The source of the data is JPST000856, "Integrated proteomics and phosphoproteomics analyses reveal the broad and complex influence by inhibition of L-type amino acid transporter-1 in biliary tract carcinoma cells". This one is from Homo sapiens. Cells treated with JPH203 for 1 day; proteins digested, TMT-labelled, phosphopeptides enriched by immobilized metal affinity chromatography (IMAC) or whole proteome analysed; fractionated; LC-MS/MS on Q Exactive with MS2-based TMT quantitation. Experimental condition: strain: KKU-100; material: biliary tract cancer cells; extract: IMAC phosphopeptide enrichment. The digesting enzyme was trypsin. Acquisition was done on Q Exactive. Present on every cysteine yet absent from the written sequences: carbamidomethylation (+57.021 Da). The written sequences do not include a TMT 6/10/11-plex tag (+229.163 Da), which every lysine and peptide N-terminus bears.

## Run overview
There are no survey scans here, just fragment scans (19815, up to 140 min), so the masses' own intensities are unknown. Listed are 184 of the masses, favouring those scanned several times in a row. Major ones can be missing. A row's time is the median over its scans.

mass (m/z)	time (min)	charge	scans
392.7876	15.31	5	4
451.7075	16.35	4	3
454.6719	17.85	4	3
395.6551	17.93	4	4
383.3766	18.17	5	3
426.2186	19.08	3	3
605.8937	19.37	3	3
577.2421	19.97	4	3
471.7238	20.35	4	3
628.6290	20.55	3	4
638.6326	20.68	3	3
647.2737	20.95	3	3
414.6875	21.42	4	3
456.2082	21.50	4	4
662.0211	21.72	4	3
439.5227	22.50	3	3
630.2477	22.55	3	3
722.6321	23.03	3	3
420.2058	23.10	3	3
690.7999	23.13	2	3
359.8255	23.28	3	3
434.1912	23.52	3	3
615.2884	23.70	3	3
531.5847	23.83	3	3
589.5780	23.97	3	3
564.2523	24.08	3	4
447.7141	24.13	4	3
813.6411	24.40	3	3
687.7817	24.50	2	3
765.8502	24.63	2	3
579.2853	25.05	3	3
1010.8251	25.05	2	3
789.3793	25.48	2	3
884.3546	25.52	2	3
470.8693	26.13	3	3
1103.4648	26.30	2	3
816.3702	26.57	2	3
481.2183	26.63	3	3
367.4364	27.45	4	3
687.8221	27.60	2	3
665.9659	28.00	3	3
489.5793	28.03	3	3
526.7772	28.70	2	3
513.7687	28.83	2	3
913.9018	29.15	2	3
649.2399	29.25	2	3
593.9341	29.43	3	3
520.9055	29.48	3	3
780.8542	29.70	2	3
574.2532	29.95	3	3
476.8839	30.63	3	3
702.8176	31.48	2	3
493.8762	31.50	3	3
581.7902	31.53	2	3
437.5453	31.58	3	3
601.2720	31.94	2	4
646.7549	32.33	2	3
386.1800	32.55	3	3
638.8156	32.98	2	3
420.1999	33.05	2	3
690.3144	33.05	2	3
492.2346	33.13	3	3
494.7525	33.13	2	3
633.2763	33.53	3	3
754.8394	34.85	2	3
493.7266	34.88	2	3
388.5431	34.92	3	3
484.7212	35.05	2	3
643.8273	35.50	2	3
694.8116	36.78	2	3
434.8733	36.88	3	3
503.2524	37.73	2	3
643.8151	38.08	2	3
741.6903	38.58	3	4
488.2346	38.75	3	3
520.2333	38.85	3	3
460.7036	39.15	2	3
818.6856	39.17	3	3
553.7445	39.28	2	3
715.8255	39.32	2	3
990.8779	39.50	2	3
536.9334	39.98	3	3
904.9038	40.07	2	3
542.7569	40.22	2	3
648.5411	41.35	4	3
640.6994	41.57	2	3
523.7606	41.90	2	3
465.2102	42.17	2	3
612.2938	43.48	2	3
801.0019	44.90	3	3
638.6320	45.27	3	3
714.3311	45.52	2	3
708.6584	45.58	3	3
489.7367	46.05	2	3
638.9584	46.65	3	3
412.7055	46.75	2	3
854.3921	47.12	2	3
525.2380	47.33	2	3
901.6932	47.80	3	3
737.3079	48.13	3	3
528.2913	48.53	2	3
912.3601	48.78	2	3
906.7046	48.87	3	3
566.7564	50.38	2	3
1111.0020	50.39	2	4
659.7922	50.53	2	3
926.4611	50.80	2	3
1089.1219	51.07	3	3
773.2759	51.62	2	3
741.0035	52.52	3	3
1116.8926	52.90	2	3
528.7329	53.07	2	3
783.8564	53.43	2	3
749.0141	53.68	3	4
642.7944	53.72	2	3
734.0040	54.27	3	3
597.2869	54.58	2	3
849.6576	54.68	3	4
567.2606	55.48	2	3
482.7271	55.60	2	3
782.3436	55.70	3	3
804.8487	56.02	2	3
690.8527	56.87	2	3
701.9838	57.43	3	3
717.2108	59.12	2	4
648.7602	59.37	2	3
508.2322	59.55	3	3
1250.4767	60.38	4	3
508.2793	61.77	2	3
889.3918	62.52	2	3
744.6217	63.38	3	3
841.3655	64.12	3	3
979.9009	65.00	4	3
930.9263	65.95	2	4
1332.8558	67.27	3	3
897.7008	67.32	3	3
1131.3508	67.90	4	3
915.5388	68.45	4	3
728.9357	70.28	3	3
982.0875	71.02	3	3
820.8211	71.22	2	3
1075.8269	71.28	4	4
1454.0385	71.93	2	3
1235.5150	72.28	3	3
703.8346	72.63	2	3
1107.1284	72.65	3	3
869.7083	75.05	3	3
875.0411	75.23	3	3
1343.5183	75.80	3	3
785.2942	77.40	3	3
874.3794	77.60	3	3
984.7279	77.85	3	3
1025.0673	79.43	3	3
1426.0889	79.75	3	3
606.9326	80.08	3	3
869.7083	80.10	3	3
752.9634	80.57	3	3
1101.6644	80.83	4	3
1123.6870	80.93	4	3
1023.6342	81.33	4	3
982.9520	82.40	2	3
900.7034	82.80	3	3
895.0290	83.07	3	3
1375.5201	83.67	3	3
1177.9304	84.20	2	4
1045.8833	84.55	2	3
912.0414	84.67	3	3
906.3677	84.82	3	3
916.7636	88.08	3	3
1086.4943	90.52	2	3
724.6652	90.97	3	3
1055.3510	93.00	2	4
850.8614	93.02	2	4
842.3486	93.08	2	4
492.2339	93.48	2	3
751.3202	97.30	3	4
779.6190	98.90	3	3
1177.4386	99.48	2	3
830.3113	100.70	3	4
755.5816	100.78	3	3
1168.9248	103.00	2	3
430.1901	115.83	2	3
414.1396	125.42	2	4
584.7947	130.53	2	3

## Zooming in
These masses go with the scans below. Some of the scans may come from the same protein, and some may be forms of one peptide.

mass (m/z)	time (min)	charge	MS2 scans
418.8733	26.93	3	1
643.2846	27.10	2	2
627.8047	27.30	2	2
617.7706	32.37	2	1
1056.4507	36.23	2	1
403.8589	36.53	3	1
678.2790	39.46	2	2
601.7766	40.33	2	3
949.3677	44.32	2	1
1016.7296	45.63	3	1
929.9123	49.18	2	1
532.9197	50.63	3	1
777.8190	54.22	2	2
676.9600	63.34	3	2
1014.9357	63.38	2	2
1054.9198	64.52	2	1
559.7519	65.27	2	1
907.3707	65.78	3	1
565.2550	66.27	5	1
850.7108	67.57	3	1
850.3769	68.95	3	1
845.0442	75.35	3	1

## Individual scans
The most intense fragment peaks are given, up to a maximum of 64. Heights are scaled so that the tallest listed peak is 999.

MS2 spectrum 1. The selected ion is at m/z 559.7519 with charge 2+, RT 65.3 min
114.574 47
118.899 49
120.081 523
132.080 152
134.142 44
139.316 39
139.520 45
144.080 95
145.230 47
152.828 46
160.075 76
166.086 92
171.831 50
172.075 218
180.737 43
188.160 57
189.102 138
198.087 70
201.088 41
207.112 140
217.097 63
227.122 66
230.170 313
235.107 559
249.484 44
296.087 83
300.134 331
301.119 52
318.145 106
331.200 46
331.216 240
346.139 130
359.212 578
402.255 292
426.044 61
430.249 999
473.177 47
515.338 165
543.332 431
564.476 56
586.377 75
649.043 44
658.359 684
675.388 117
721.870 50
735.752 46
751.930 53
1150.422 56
Peak assignments:
- 166.09: y1 +F
- 359.21: b1 +E
- 430.25: b2 +A
- 543.33: b3 +L
- 658.36: b4 +D
- 235.11: y2-H3PO4
- 331.22: a1
- 402.26: a2
- 515.34: a3
- 120.08: Imm-F
- 230.17: cleaved tag
Candidate: EALDQS(+79.97)F (0.99)
Source protein: Protein Njmu-R1 (C17orf75, Q9HAS0)

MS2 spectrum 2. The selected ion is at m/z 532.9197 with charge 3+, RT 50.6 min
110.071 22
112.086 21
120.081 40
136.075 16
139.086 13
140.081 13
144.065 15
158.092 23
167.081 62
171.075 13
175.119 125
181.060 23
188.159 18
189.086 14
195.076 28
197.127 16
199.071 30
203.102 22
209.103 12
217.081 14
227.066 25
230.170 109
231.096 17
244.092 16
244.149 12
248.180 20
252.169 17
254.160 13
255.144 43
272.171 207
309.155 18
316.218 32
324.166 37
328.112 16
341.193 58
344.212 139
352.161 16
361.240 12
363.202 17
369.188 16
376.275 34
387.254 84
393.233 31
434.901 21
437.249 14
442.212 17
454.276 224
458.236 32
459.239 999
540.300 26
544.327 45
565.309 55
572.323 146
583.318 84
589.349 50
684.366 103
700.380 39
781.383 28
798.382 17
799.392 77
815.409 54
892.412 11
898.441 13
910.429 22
Peak assignments:
- 175.12: y1 +R
- 272.17: y2 +P
- 344.21: b1 +N
- 459.24: b2 +D
- 572.32: b3 +L
- 700.38: b4 +Q
- 815.41: b5 +D
- 158.09: y1-NH3
- 254.16: y2-H2O
- 255.14: y2-NH3
- 341.19: y3-H3PO4
- 454.28: y4-H3PO4
- 583.32: y5-H3PO4
- 684.37: y6-H3PO4
- 799.39: y7-H3PO4
- 442.21: b2-NH3
- 798.38: b5-NH3
- 898.44: b6-H2O
- 316.22: a1
- 544.33: a3
- 189.09: internal DT-CO
- 199.07: internal DT-H2O
- 203.10: internal TE-CO
- 217.08: internal DT
- 231.10: internal TE
- 244.09: internal QD
- 112.09: Imm-R-NH3
- 230.17: cleaved tag
Candidate: NDLQDTEIS(+79.97)PR (0.99)
Source protein: E3 ubiquitin-protein ligase RAD18 (RAD18, Q9NS91)

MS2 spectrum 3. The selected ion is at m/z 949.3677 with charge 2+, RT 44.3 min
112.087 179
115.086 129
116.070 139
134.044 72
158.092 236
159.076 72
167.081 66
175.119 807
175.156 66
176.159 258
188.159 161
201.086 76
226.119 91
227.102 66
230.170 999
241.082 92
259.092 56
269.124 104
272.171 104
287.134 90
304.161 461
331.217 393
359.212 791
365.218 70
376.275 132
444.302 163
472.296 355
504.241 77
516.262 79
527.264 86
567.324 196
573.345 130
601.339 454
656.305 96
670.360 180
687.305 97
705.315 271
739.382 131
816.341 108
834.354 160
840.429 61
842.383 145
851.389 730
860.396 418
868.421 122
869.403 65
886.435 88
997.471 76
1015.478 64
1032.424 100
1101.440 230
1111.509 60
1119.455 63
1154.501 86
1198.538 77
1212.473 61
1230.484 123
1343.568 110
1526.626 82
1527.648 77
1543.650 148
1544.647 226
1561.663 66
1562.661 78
Peak assignments:
- 175.12: y1 +R
- 304.16: y2 +E
- 504.24: y4 +AE
- 705.32: y7 +GGS
- 834.35: y8 +E
- 359.21: b1 +E
- 472.30: b2 +L
- 601.34: b3 +E
- 158.09: y1-NH3
- 287.13: y2-NH3
- 687.31: y7-H2O
- 816.34: y8-H2O
- 1032.42: y10-H3PO4
- 670.36: b4-H3PO4
- 331.22: a1
- 444.30: a2
- 573.35: a3
- 159.08: internal SA
- 201.09: internal AE
- 241.08: internal EE-H2O
- 259.09: internal EE
- 112.09: Imm-R-NH3
- 230.17: cleaved tag
Candidate: ELES(+79.97)S(+79.97)EEGGSAEER (0.85); ELES(+79.97)SEEGGS(+79.97)AEER (0.10)
Source protein: Protein Njmu-R1 (C17orf75, Q9HAS0)

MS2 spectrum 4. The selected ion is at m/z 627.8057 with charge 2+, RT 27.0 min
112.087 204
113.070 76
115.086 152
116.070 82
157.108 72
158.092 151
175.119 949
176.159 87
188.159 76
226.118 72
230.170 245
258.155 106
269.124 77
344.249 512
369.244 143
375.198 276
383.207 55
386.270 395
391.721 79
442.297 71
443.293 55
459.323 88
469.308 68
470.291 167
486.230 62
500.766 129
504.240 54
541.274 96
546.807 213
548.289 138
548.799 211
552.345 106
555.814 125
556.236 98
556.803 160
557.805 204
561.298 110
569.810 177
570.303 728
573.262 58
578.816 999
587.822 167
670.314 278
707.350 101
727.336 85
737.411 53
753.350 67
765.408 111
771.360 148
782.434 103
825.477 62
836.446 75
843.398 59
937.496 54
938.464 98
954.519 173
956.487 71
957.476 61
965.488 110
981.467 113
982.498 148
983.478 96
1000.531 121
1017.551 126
Peak assignments:
- 175.12: y1 +R
- 375.20: y3 +AE
- 504.24: y4 +E
- 386.27: b1 +R
- 157.11: y1-H2O
- 158.09: y1-NH3
- 486.23: y4-H2O
- 573.26: y5-H3PO4
- 670.31: y6-H3PO4
- 771.36: y7-H3PO4
- 469.31: b2-H2O
- 470.29: b2-NH3
- 782.43: b5-H3PO4
- 391.72: b5-H3PO4(2+)
- 982.50: b7-H3PO4
- 459.32: a2
- 578.82: precursor-H3PO4(2+)
- 112.09: Imm-R-NH3
- 230.17: cleaved tag
Candidate: RTPS(+79.97)EAER (0.95)
Source protein: Numb-like protein (NUMBL, Q9Y6R0)

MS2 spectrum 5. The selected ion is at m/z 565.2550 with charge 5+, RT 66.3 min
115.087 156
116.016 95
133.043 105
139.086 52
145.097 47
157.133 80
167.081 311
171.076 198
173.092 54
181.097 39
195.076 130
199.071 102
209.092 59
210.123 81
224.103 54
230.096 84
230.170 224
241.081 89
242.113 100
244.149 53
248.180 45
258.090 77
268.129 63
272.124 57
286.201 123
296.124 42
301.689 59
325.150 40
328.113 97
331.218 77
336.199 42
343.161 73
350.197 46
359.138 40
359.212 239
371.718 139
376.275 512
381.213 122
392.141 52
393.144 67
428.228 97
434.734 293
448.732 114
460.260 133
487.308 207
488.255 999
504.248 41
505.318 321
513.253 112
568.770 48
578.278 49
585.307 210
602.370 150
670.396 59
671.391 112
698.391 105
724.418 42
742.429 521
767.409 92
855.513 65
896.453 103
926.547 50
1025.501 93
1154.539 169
Peak assignments:
- 376.28: y1 +K
- 505.32: y2 +E
- 602.37: y3 +P
- 301.69: y3(2+)
- 359.21: b1 +E
- 488.26: b2 +E
- 585.31: b3 +P
- 698.39: b4 +L
- 487.31: y2-H2O
- 671.39: y4-H3PO4
- 336.20: y4-H3PO4(2+)
- 742.43: y5-H3PO4
- 371.72: y5-H3PO4(2+)
- 855.51: y6-H3PO4
- 926.55: y7-H3PO4
- 767.41: b5-H3PO4
- 896.45: b6-H3PO4
- 1025.50: b7-H3PO4
- 1154.54: b8-H3PO4
- 331.22: a1
- 460.26: a2
- 670.40: a4
- 145.10: internal TA-CO
- 173.09: internal TA
- 230.10: internal PC-CO
- 258.09: internal PC
- 359.14: internal PCT
- 133.04: Imm-C(cam)
- 230.17: cleaved tag
Candidate: EEPLS(+79.97)EEEPCTSTAIAS(+79.97)PEK (0.99)
Source protein: Nucleolar protein 58 (NOP58, Q9Y2X3)

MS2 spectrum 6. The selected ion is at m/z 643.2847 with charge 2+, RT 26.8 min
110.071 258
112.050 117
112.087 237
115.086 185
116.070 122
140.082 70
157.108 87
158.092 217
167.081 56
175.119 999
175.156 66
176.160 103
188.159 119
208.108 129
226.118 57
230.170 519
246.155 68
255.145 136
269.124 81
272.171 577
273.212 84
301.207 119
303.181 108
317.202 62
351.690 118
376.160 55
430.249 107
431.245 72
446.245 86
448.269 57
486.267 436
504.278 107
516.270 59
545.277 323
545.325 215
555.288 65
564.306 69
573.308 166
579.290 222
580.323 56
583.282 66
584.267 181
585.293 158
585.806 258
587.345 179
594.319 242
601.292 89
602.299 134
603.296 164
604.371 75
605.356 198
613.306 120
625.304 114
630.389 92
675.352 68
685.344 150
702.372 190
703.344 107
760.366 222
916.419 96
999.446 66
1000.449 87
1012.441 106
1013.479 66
Peak assignments:
- 175.12: y1 +R
- 272.17: y2 +P
- 301.21: b1 +A
- 760.37: b5
- 157.11: y1-H2O
- 158.09: y1-NH3
- 255.15: y2-NH3
- 916.42: b7-H3PO4
- 1013.48: b8-H3PO4
- 273.21: a1
- 112.09: Imm-R-NH3
- 230.17: cleaved tag
Candidate: APAMCSS(+79.97)PR (0.60)
Source protein: Isoform 2 of Phospholipid phosphatase-related protein type 2 (PLPPR2, Q96GM1-2), if the peptide is right

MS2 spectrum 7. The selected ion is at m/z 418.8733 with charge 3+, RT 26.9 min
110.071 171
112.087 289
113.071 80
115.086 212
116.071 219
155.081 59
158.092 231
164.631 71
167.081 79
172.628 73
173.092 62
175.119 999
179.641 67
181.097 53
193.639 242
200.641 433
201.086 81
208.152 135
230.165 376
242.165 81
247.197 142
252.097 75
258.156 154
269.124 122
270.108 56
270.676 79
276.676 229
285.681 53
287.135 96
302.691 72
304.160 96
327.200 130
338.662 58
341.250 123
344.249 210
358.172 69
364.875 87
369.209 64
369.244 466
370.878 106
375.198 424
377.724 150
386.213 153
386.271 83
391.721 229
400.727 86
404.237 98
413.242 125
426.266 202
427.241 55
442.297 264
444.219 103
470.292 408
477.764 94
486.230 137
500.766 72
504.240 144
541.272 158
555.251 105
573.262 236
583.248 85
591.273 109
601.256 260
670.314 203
Same neutral mass as scan 4, at another charge and at about the same time. Shared peaks include scan 4's b1, y1, y3 and y4.
Peak assignments:
- 175.12: y1 +R
- 304.16: y2 +E
- 375.20: y3 +A
- 504.24: y4 +E
- 386.27: b1 +R
- 193.64: b1(2+)
- 158.09: y1-NH3
- 287.14: y2-NH3
- 358.17: y3-NH3
- 486.23: y4-H2O
- 573.26: y5-H3PO4
- 670.31: y6-H3PO4
- 470.29: b2-NH3
- 327.20: b4-H3PO4(2+)
- 391.72: b5-H3PO4(2+)
- 427.24: b6-H3PO4(2+)
- 386.21: precursor-H3PO4(3+)
- 112.09: Imm-R-NH3
Candidate: RTPS(+79.97)EAER (0.70); RT(+79.97)PSEAER (0.25)
Source protein: Numb-like protein (NUMBL, Q9Y6R0)

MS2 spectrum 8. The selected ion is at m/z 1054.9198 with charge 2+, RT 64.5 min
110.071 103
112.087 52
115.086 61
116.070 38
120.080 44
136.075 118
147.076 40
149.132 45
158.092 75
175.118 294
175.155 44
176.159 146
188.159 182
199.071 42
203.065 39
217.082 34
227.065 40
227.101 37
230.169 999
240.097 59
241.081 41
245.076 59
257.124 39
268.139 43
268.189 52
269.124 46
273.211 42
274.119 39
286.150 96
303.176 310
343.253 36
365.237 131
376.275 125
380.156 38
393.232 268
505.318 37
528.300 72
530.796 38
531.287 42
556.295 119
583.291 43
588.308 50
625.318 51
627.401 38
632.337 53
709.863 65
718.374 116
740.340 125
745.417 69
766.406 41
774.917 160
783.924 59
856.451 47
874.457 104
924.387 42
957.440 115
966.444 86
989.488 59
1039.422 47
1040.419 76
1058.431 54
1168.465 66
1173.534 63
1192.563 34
Peak assignments:
- 175.12: y1 +R
- 303.18: y2 +Q
- 531.29: y4 +VE
- 632.34: y5 +T
- 745.42: y6 +L
- 874.46: y7 +E
- 989.49: y8 +D
- 393.23: b1 +Y
- 556.30: b2 +Y
- 158.09: y1-NH3
- 286.15: y2-NH3
- 856.45: y7-H2O
- 1173.53: y10-H3PO4
- 625.32: b3-H3PO4
- 740.34: b4-H3PO4
- 365.24: a1
- 528.30: a2
- 112.09: Imm-R-NH3
- 136.08: Imm-Y
- 230.17: cleaved tag
Candidate: YYS(+79.97)DS(+79.97)DDELTVEQR (0.99)
Source protein: Biorientation of chromosomes in cell division protein 1-like 1 (BOD1L1, Q8NFC6)

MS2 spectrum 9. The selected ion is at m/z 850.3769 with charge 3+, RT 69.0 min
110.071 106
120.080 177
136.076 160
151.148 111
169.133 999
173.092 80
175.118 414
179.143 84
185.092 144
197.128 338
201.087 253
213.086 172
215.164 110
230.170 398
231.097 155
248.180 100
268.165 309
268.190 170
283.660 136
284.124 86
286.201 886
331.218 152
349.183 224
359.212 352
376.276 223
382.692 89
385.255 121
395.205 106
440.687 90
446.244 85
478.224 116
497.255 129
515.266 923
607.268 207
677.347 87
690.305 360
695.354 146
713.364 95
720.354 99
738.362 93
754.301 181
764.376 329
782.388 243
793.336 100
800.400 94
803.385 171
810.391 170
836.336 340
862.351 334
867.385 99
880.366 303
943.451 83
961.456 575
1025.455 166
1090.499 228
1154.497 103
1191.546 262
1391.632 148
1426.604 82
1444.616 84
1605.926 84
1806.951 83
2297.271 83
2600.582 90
Peak assignments:
- 175.12: y1 +R
- 349.18: y3 +SS
- 478.22: y4 +E
- 607.27: y5 +E
- 754.30: y6 +M(+15.99)
- 867.39: y7 +I
- 1025.46: y9 +GT
- 1154.50: y10 +E
- 359.21: b1 +E
- 446.24: b2 +S
- 690.31: y6-CH4SO
- 803.39: y7-CH4SO
- 961.46: y9-CH4SO
- 1090.50: y10-CH4SO
- 1191.55: y11-CH4SO
- 1391.63: y13-CH4SO
- 515.27: b3-H3PO4
- 713.36: b5-H3PO4
- 793.34: b5-H2O
- 800.40: b6-H3PO4
- 880.37: b6-H2O
- 331.22: a1
- 268.17: internal PVA
- 230.17: cleaved tag
Candidate: ESS(+79.97)PTSPVAETEGTIM(+15.99)EESSR (0.95)
Source protein: E3 ubiquitin-protein ligase UBR2 (UBR2, Q8IWV8)

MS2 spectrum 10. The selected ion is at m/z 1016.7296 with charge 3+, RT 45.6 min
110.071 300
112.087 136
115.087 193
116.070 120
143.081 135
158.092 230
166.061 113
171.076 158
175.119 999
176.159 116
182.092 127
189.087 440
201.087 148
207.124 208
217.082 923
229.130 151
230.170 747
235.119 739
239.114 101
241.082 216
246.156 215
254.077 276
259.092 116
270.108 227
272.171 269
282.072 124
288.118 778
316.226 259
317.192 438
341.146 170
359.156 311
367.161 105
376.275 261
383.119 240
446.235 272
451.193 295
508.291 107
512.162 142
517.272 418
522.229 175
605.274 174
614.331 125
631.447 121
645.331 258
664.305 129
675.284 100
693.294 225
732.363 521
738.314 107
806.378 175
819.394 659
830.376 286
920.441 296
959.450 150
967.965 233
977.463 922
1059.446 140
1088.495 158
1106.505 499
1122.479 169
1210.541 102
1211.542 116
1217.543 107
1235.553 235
Peak assignments: -
Candidate: no reliable match

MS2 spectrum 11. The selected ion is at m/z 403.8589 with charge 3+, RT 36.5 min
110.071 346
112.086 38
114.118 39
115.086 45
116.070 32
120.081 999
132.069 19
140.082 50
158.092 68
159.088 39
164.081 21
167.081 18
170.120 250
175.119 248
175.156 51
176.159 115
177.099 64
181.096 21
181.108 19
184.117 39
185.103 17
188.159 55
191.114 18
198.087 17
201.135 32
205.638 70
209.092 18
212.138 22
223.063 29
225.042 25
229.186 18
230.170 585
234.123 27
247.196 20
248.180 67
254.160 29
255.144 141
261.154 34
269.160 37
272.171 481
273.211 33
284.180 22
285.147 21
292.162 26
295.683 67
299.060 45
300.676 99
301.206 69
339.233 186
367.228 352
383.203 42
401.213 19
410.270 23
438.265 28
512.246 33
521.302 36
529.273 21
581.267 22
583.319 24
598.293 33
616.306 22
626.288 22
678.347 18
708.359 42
Peak assignments:
- 175.12: y1 +R
- 272.17: y2 +P
- 401.21: y3 +E
- 529.27: y4 +Q
- 367.23: b1 +H
- 184.12: b1(2+)
- 158.09: y1-NH3
- 254.16: y2-H2O
- 255.14: y2-NH3
- 383.20: y3-H2O
- 512.25: y4-NH3
- 598.29: y5-H3PO4
- 583.32: b3-H3PO4
- 292.16: b3-H3PO4(2+)
- 339.23: a1
- 110.07: Imm-H
- 112.09: Imm-R-NH3
- 120.08: Imm-F
- 230.17: cleaved tag
Candidate: HFS(+79.97)QEPR (0.99)
Source protein: Pleckstrin homology domain-containing family M member 1 (PLEKHM1, Q9Y4G2)

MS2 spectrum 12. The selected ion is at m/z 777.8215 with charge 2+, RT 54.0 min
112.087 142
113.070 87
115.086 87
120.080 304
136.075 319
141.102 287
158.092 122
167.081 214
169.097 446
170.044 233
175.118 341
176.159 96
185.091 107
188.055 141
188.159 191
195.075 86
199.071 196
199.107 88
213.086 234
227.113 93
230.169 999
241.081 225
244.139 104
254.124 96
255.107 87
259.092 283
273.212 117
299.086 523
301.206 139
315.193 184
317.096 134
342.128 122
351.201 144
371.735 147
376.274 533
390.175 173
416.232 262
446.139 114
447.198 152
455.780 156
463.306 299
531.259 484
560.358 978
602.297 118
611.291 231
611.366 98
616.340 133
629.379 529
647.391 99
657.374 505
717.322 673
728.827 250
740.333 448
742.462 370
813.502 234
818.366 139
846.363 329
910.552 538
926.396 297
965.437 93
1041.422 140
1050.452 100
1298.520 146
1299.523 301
Peak assignments:
- 175.12: y1 +R
- 301.21: b1 +A
- 416.23: b2 +D
- 531.26: b3 +D
- 602.30: b4 +A
- 717.32: b5 +D
- 846.36: b6 +E
- 1050.45: b8 +FG
- 158.09: y1-NH3
- 244.14: y2-H3PO4
- 611.29: y5-H3PO4
- 740.33: y6-H3PO4
- 926.40: y8-H3PO4
- 1041.42: y9-H3PO4
- 273.21: a1
- 818.37: a6
- 728.83: precursor-H3PO4(2+)
- 112.09: Imm-R-NH3
- 120.08: Imm-F
- 136.08: Imm-Y
- 230.17: cleaved tag
Candidate: ADDADEFGYS(+79.97)R (0.99)
Source protein: Staphylococcal nuclease domain-containing protein 1 (SND1, Q7KZF4)

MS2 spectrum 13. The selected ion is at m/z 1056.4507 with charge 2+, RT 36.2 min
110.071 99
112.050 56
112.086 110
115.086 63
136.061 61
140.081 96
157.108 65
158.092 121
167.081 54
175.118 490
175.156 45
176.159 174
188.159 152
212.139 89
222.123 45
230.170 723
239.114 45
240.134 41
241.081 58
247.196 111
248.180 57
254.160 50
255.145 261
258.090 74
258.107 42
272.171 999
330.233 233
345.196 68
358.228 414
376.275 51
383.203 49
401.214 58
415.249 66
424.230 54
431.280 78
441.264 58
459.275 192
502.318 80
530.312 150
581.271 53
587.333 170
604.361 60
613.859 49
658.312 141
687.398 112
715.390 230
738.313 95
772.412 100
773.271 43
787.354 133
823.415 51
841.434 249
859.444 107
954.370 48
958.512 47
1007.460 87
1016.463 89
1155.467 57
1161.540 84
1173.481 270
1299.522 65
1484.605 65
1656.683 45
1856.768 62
Peak assignments:
- 175.12: y1 +R
- 272.17: y2 +P
- 401.21: y3 +E
- 658.31: y5 +QE
- 787.35: y6 +E
- 1173.48: y9 +PCE
- 358.23: b1 +Q
- 459.28: b2 +T
- 530.31: b3 +A
- 587.33: b4 +G
- 715.39: b5 +Q
- 772.41: b6 +G
- 157.11: y1-H2O
- 158.09: y1-NH3
- 254.16: y2-H2O
- 255.15: y2-NH3
- 383.20: y3-H2O
- 1155.47: y9-H2O
- 1299.52: y11-H3PO4
- 1484.61: y13-H3PO4
- 1656.68: y15-H3PO4
- 441.26: b2-H2O
- 841.43: b7-H3PO4
- 330.23: a1
- 431.28: a2
- 502.32: a3
- 687.40: a5
- 1007.46: precursor-H3PO4(2+)
- 258.09: internal PC
- 258.11: internal EQ
- 773.27: internal PCEEQE
- 112.09: Imm-R-NH3
- 230.17: cleaved tag
Candidate: QTAGQGS(+79.97)PCEEQEEPR (0.99)
Source protein: Histone-lysine N-methyltransferase 2D (KMT2D, O14686)

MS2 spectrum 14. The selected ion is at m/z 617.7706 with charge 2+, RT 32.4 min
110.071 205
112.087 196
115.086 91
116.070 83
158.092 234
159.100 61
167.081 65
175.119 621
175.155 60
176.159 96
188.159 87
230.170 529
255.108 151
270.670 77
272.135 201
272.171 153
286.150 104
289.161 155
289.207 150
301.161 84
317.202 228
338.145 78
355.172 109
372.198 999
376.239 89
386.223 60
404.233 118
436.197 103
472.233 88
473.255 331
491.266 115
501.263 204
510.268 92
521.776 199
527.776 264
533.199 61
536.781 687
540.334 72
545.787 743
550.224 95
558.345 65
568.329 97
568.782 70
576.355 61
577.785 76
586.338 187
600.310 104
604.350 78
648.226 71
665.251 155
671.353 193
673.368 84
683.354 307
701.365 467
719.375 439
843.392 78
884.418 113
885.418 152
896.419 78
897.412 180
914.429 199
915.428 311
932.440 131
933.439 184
Peak assignments:
- 175.12: y1 +R
- 289.16: y2 +N
- 436.20: y3 +M(+15.99)
- 317.20: b1 +S
- 404.23: b2 +S
- 158.09: y1-NH3
- 272.14: y2-NH3
- 372.20: y3-CH4SO
- 600.31: y5-CH4SO
- 386.22: b2-H2O
- 473.26: b3-H3PO4
- 586.34: b4-H3PO4
- 701.37: b5-H3PO4
- 289.21: a1
- 376.24: a2
- 568.78: precursor-H3PO4(2+)
- 112.09: Imm-R-NH3
- 230.17: cleaved tag
Candidate: SSS(+79.97)LDM(+15.99)NR (0.90); SS(+79.97)SLDM(+15.99)NR (0.05)
Source protein: RalBP1-associated Eps domain-containing protein 1 (REPS1, Q96D71)

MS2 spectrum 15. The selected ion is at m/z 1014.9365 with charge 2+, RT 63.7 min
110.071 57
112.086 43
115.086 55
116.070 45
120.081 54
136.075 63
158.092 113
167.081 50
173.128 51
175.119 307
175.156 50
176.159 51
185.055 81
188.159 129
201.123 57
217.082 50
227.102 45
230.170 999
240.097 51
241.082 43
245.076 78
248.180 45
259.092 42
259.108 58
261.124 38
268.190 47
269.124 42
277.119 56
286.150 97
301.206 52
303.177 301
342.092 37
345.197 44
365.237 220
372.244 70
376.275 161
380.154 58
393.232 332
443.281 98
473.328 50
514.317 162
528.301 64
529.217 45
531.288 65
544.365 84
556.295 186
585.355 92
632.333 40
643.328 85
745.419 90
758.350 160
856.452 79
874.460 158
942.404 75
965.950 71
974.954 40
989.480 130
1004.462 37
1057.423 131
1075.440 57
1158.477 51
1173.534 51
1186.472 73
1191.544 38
Relative to scan 8, this peptide measures about 79.97 Da lighter. Recurring here: that scan's b2, y1, y2, y4, y5, y6, y7 and y8.
Peak assignments:
- 175.12: y1 +R
- 303.18: y2 +Q
- 531.29: y4 +VE
- 632.33: y5 +T
- 745.42: y6 +L
- 874.46: y7 +E
- 989.48: y8 +D
- 393.23: b1 +Y
- 556.30: b2 +Y
- 643.33: b3 +S
- 758.35: b4 +D
- 158.09: y1-NH3
- 286.15: y2-NH3
- 856.45: y7-H2O
- 1173.53: y10-H3PO4
- 942.40: b6-H3PO4
- 1057.42: b7-H3PO4
- 1186.47: b8-H3PO4
- 365.24: a1
- 528.30: a2
- 965.95: precursor-H3PO4(2+)
- 173.13: internal TV-CO
- 201.12: internal TV
- 217.08: internal DE-CO
- 245.08: internal DE
- 112.09: Imm-R-NH3
- 136.08: Imm-Y
- 230.17: cleaved tag
Candidate: YYSDS(+79.97)DDELTVEQR (0.99)
Source protein: Biorientation of chromosomes in cell division protein 1-like 1 (BOD1L1, Q8NFC6)

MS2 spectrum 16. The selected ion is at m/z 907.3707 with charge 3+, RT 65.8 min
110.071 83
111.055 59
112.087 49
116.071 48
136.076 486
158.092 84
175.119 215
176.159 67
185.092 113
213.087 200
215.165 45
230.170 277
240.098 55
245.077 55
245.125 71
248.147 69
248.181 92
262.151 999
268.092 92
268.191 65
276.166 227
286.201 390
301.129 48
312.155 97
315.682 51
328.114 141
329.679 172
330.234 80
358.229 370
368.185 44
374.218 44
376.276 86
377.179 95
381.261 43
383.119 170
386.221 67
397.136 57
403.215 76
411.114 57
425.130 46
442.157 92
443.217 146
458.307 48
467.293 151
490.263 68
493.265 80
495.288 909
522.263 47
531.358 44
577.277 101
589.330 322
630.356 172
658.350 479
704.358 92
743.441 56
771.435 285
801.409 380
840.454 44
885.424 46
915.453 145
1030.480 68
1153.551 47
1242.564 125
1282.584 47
Peak assignments:
- 175.12: y1 +R
- 262.15: y2 +S
- 377.18: y3 +D
- 490.26: y4 +L
- 589.33: y5 +V
- 704.36: y6 +D
- 801.41: y7 +P
- 915.45: y8 +N
- 1030.48: y9 +D
- 1242.56: y11 +PD
- 358.23: b1 +Q
- 495.29: b2 +H
- 248.15: b2(2+)
- 658.35: b3 +Y
- 329.68: b3(2+)
- 771.44: b4 +L
- 386.22: b4(2+)
- 158.09: y1-NH3
- 245.13: y2-NH3
- 840.45: b5-H3PO4
- 330.23: a1
- 467.29: a2
- 630.36: a3
- 743.44: a4
- 185.09: internal PD-CO
- 213.09: internal PD
- 245.08: internal ED
- 301.13: internal HY
- 312.16: internal PDV
- 328.11: internal PDD
- 442.16: internal PDDN
- 443.22: internal DVLD
- 110.07: Imm-H
- 112.09: Imm-R-NH3
- 136.08: Imm-Y
- 230.17: cleaved tag
Candidate: QHYLS(+79.97)S(+79.97)EDEPDDNPDVLDSR (0.99)
Source protein: Biorientation of chromosomes in cell division protein 1-like 1 (BOD1L1, Q8NFC6)

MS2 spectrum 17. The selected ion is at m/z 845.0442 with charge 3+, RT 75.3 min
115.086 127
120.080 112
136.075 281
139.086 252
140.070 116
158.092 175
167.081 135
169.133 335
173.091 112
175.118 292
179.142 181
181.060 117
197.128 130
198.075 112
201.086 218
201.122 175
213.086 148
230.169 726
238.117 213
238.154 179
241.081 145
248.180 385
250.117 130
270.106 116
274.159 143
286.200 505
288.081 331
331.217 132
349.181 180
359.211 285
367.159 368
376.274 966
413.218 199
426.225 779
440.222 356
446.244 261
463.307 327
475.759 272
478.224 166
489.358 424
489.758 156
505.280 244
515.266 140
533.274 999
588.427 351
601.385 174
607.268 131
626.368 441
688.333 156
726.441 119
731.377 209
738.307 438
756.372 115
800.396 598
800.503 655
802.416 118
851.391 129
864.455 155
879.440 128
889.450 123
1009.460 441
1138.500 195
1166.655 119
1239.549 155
Relative to scan 9, the neutral mass is about 16.00 Da lighter. The peaks in common include scan 9's b1, b2, y1, y3, y4 and y5. Moved by the same mass: scan 9's y6 to 738.31, y7 to 851.39, y9 to 1009.46, y10 to 1138.50.
Peak assignments:
- 175.12: y1 +R
- 349.18: y3 +SS
- 478.22: y4 +E
- 607.27: y5 +E
- 738.31: y6 +M
- 851.39: y7 +I
- 1009.46: y9 +GT
- 1138.50: y10 +E
- 1239.55: y11 +T
- 359.21: b1 +E
- 446.24: b2 +S
- 533.27: b3 +S
- 731.38: b5 +PT
- 158.09: y1-NH3
- 515.27: b3-H2O
- 800.40: b6-H3PO4
- 331.22: a1
- 505.28: a3
- 230.17: cleaved tag
Candidate: ESSPTS(+79.97)PVAETEGTIMEESSR (0.95)
Source protein: E3 ubiquitin-protein ligase UBR2 (UBR2, Q8IWV8)

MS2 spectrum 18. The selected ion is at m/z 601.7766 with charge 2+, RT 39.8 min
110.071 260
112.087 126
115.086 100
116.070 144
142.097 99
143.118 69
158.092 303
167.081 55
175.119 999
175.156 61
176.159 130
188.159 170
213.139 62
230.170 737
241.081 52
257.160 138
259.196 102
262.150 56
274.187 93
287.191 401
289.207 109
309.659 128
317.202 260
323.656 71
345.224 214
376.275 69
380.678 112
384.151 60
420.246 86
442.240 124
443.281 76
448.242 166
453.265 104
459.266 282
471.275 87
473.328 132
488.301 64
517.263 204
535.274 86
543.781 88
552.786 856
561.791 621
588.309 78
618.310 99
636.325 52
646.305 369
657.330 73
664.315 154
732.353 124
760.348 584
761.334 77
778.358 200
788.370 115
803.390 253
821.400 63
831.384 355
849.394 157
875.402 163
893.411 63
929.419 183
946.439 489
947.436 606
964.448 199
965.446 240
Peak assignments:
- 175.12: y1 +R
- 274.19: y2 +V
- 345.22: y3 +A
- 459.27: y4 +N
- 588.31: y5 +E
- 317.20: b1 +S
- 448.24: b2 +M
- 158.09: y1-NH3
- 257.16: y2-NH3
- 442.24: y4-NH3
- 657.33: y6-H3PO4
- 788.37: y7-H3PO4
- 517.26: b3-H3PO4
- 646.31: b4-H3PO4
- 760.35: b5-H3PO4
- 831.38: b6-H3PO4
- 289.21: a1
- 420.25: a2
- 552.79: precursor-H3PO4(2+)
- 112.09: Imm-R-NH3
- 230.17: cleaved tag
Candidate: SMS(+79.97)ENAVR (0.99)
Source protein: Mitochondrial fission factor (MFF, Q9GZY8)

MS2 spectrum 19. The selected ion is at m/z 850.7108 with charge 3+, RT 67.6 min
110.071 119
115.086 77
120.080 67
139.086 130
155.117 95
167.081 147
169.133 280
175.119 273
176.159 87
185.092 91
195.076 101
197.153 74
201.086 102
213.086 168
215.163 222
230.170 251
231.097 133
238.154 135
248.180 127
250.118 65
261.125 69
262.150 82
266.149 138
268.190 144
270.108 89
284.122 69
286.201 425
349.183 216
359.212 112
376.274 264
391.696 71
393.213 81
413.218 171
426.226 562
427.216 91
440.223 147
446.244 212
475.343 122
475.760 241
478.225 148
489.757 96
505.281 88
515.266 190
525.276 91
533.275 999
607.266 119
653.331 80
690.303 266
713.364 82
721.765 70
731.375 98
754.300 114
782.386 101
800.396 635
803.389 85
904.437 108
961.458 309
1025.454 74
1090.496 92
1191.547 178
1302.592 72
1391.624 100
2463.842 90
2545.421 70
Peak assignments:
- 175.12: y1 +R
- 262.15: y2 +S
- 349.18: y3 +S
- 478.23: y4 +E
- 607.27: y5 +E
- 754.30: y6 +M(+15.99)
- 1025.45: y9 +GTI
- 359.21: b1 +E
- 446.24: b2 +S
- 533.28: b3 +S
- 731.38: b5 +PT
- 690.30: y6-CH4SO
- 803.39: y7-CH4SO
- 904.44: y8-CH4SO
- 961.46: y9-CH4SO
- 1090.50: y10-CH4SO
- 1191.55: y11-CH4SO
- 1391.62: y13-CH4SO
- 515.27: b3-H2O
- 713.36: b5-H2O
- 800.40: b6-H3PO4
- 505.28: a3
- 230.17: cleaved tag
Candidate: ESSPTS(+79.97)PVAETEGTIM(+15.99)EESSR isolated at M+1 (0.90); ESSPTSPVAET(+79.97)EGTIM(+15.99)EESSR isolated at M+1 (0.05)
Source protein: E3 ubiquitin-protein ligase UBR2 (UBR2, Q8IWV8)

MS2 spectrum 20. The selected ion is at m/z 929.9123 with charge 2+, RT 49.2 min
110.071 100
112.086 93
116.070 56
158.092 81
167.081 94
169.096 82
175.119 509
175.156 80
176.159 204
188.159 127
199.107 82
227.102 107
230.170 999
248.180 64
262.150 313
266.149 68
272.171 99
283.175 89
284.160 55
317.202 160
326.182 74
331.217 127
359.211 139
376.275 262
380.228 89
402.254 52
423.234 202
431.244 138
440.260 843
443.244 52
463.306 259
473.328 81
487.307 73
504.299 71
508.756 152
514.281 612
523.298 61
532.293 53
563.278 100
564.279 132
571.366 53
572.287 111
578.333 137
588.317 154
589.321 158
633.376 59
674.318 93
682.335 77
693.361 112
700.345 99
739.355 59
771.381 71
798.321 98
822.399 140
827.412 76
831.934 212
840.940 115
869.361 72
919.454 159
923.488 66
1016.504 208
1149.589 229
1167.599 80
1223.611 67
Peak assignments:
- 175.12: y1 +R
- 440.26: y4 +PPA
- 317.20: b1 +S
- 431.24: b2 +N
- 158.09: y1-NH3
- 326.18: y3-NH3
- 423.23: y4-NH3
- 523.30: y5-H3PO4
- 923.49: y9-H3PO4
- 1149.59: y11-H3PO4
- 514.28: b3-H3PO4
- 827.41: b6-H3PO4
- 266.15: internal PPA
- 112.09: Imm-R-NH3
- 230.17: cleaved tag
Candidate: SNT(+79.97)PESIAET(+79.97)PPAR (0.98)
Source protein: Insulin receptor substrate 2 (IRS2, Q9Y4H2)

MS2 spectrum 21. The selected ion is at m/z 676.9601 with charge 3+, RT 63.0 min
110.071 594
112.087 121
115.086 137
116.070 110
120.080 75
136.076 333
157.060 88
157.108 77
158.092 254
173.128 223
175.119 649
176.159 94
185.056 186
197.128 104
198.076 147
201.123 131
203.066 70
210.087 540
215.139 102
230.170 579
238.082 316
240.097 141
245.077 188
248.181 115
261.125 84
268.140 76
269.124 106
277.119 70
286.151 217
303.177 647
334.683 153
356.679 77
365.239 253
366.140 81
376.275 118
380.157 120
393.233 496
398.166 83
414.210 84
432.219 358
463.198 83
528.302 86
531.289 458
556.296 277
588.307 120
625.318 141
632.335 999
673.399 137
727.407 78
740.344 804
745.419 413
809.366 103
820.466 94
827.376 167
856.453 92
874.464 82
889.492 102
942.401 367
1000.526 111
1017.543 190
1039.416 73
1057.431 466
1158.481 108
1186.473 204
Same neutral mass as scan 15, in a different charge state. A modification may sit on another residue here, which would move the fragments between the two sites. Shared peaks include that scan's b1, b2, y1, y2, y4, y5, y6 and y7.
Peak assignments:
- 175.12: y1 +R
- 303.18: y2 +Q
- 432.22: y3 +E
- 531.29: y4 +V
- 632.34: y5 +T
- 745.42: y6 +L
- 874.46: y7 +E
- 393.23: b1 +Y
- 556.30: b2 +Y
- 157.11: y1-H2O
- 158.09: y1-NH3
- 286.15: y2-NH3
- 414.21: y3-H2O
- 727.41: y6-H2O
- 856.45: y7-H2O
- 625.32: b3-H3PO4
- 740.34: b4-H3PO4
- 827.38: b5-H3PO4
- 942.40: b6-H3PO4
- 1057.43: b7-H3PO4
- 1186.47: b8-H3PO4
- 365.24: a1
- 528.30: a2
- 173.13: internal TV-CO
- 185.06: internal DS-H2O
- 197.13: internal LT-H2O
- 201.12: internal TV
- 203.07: internal DS
- 215.14: internal LT
- 245.08: internal DE
- 112.09: Imm-R-NH3
- 136.08: Imm-Y
- 230.17: cleaved tag
Candidate: YYS(+79.97)DSDDELTVEQR (0.85); YYSDS(+79.97)DDELTVEQR (0.10)
Source protein: Biorientation of chromosomes in cell division protein 1-like 1 (BOD1L1, Q8NFC6)

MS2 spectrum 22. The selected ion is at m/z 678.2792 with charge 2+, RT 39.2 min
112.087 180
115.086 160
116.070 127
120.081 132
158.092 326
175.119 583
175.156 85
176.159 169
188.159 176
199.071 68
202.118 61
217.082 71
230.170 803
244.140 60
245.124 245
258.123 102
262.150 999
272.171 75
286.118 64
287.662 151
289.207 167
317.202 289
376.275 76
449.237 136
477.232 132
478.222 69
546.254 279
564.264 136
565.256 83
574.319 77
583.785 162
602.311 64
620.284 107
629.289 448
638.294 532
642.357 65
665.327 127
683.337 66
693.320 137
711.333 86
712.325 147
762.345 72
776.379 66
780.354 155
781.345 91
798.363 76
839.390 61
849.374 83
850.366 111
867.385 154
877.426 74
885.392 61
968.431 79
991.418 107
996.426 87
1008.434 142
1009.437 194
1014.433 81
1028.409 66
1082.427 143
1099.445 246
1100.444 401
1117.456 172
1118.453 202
Peak assignments:
- 175.12: y1 +R
- 262.15: y2 +S
- 478.22: y4 +SE
- 565.26: y5 +S
- 712.33: y6 +F
- 317.20: b1 +S
- 477.23: b2 +C
- 158.09: y1-NH3
- 244.14: y2-H2O
- 245.12: y2-NH3
- 781.35: y7-H3PO4
- 546.25: b3-H3PO4
- 693.32: b4-H3PO4
- 780.35: b5-H3PO4
- 867.39: b6-H3PO4
- 996.43: b7-H3PO4
- 289.21: a1
- 449.24: a2
- 629.29: precursor-H3PO4(2+)
- 199.07: internal SE-H2O
- 217.08: internal SE
- 112.09: Imm-R-NH3
- 120.08: Imm-F
- 230.17: cleaved tag
Candidate: SCS(+79.97)FSSESR (0.70); SCSFS(+79.97)SESR (0.20)
Source protein: DENN domain-containing protein 4C (DENND4C, Q5VZ89)

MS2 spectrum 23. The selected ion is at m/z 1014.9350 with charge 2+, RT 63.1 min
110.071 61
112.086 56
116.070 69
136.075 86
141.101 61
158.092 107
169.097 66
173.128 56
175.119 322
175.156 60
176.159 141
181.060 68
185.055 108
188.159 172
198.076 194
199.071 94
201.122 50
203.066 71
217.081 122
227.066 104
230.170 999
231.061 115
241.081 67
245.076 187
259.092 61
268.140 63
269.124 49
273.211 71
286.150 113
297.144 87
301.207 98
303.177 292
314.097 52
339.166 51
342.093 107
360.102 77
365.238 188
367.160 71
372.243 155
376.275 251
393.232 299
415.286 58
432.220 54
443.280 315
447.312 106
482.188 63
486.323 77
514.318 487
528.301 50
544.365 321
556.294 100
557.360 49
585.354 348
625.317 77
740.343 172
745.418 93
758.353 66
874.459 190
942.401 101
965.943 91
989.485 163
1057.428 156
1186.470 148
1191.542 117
Same precursor as scan 15. A modification may sit on another residue here, which would move the fragments between the two sites. Shared peaks include that scan's b1, b2, y1, y2, y6, y7 and y8.
Peak assignments:
- 175.12: y1 +R
- 303.18: y2 +Q
- 432.22: y3 +E
- 745.42: y6 +LTV
- 874.46: y7 +E
- 989.49: y8 +D
- 1191.54: y10 +SD
- 393.23: b1 +Y
- 556.29: b2 +Y
- 158.09: y1-NH3
- 286.15: y2-NH3
- 625.32: b3-H3PO4
- 740.34: b4-H3PO4
- 942.40: b6-H3PO4
- 1057.43: b7-H3PO4
- 1186.47: b8-H3PO4
- 365.24: a1
- 528.30: a2
- 965.94: precursor-H3PO4(2+)
- 342.09: internal DDE-H2O
- 360.10: internal DDE
- 112.09: Imm-R-NH3
- 136.08: Imm-Y
- 230.17: cleaved tag
Candidate: YYS(+79.97)DSDDELTVEQR (0.85); YYSDS(+79.97)DDELTVEQR (0.15)
Source protein: Biorientation of chromosomes in cell division protein 1-like 1 (BOD1L1, Q8NFC6)

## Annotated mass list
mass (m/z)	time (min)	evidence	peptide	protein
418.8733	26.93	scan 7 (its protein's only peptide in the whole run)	RTPS(+79.97)EAER (site uncertain)	NUMBL (rests on one peptide)
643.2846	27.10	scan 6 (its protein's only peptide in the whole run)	APAMCSS(+79.97)PR (uncertain)	PLPPR2, if the peptide is right (rests on one peptide)
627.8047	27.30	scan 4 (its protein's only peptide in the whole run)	RTPS(+79.97)EAER	NUMBL (rests on one peptide)
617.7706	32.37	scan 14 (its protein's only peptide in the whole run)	SSS(+79.97)LDM(+15.99)NR (site uncertain)	REPS1 (rests on one peptide)
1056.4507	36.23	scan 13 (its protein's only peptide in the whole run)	QTAGQGS(+79.97)PCEEQEEPR	KMT2D (rests on one peptide)
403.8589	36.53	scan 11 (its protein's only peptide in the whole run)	HFS(+79.97)QEPR	PLEKHM1 (rests on one peptide)
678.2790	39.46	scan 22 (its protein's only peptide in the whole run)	SCS(+79.97)FSSESR (site uncertain)	DENND4C (rests on one peptide)
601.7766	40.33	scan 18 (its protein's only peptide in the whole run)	SMS(+79.97)ENAVR	MFF (rests on one peptide)
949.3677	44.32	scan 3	ELES(+79.97)S(+79.97)EEGGSAEER (site uncertain)	C17orf75
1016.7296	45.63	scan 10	not assigned	-
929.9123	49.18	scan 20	SNT(+79.97)PESIAET(+79.97)PPAR	IRS2
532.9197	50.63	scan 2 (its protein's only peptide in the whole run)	NDLQDTEIS(+79.97)PR	RAD18 (rests on one peptide)
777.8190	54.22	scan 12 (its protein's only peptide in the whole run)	ADDADEFGYS(+79.97)R	SND1 (rests on one peptide)
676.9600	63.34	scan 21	YYS(+79.97)DSDDELTVEQR (site uncertain)	BOD1L1
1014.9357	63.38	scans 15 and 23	YYSDS(+79.97)DDELTVEQR	BOD1L1
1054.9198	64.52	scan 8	YYS(+79.97)DS(+79.97)DDELTVEQR	BOD1L1
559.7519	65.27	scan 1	EALDQS(+79.97)F	C17orf75
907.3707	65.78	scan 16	QHYLS(+79.97)S(+79.97)EDEPDDNPDVLDSR	BOD1L1
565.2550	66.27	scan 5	EEPLS(+79.97)EEEPCTSTAIAS(+79.97)PEK	NOP58
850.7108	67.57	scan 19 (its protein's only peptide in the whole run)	ESSPTS(+79.97)PVAETEGTIM(+15.99)EESSR isolated at M+1 (site uncertain)	UBR2 (rests on one peptide)
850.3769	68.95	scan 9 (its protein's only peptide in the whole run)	ESS(+79.97)PTSPVAETEGTIM(+15.99)EESSR	UBR2 (rests on one peptide)
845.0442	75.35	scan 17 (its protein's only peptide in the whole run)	ESSPTS(+79.97)PVAETEGTIMEESSR	UBR2 (rests on one peptide)

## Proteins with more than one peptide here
- Scans 1 and 3: 2 peptides of Protein Njmu-R1 (C17orf75, Q9HAS0). These scans cover residues 15-28 and 390-396 of its 396 residues.
- Scans 8, 15, 16, 21 and 23: 2 peptides of Biorientation of chromosomes in cell division protein 1-like 1 (BOD1L1, Q8NFC6). These scans cover residues 480-493 and 2775-2794 of its 3051 residues.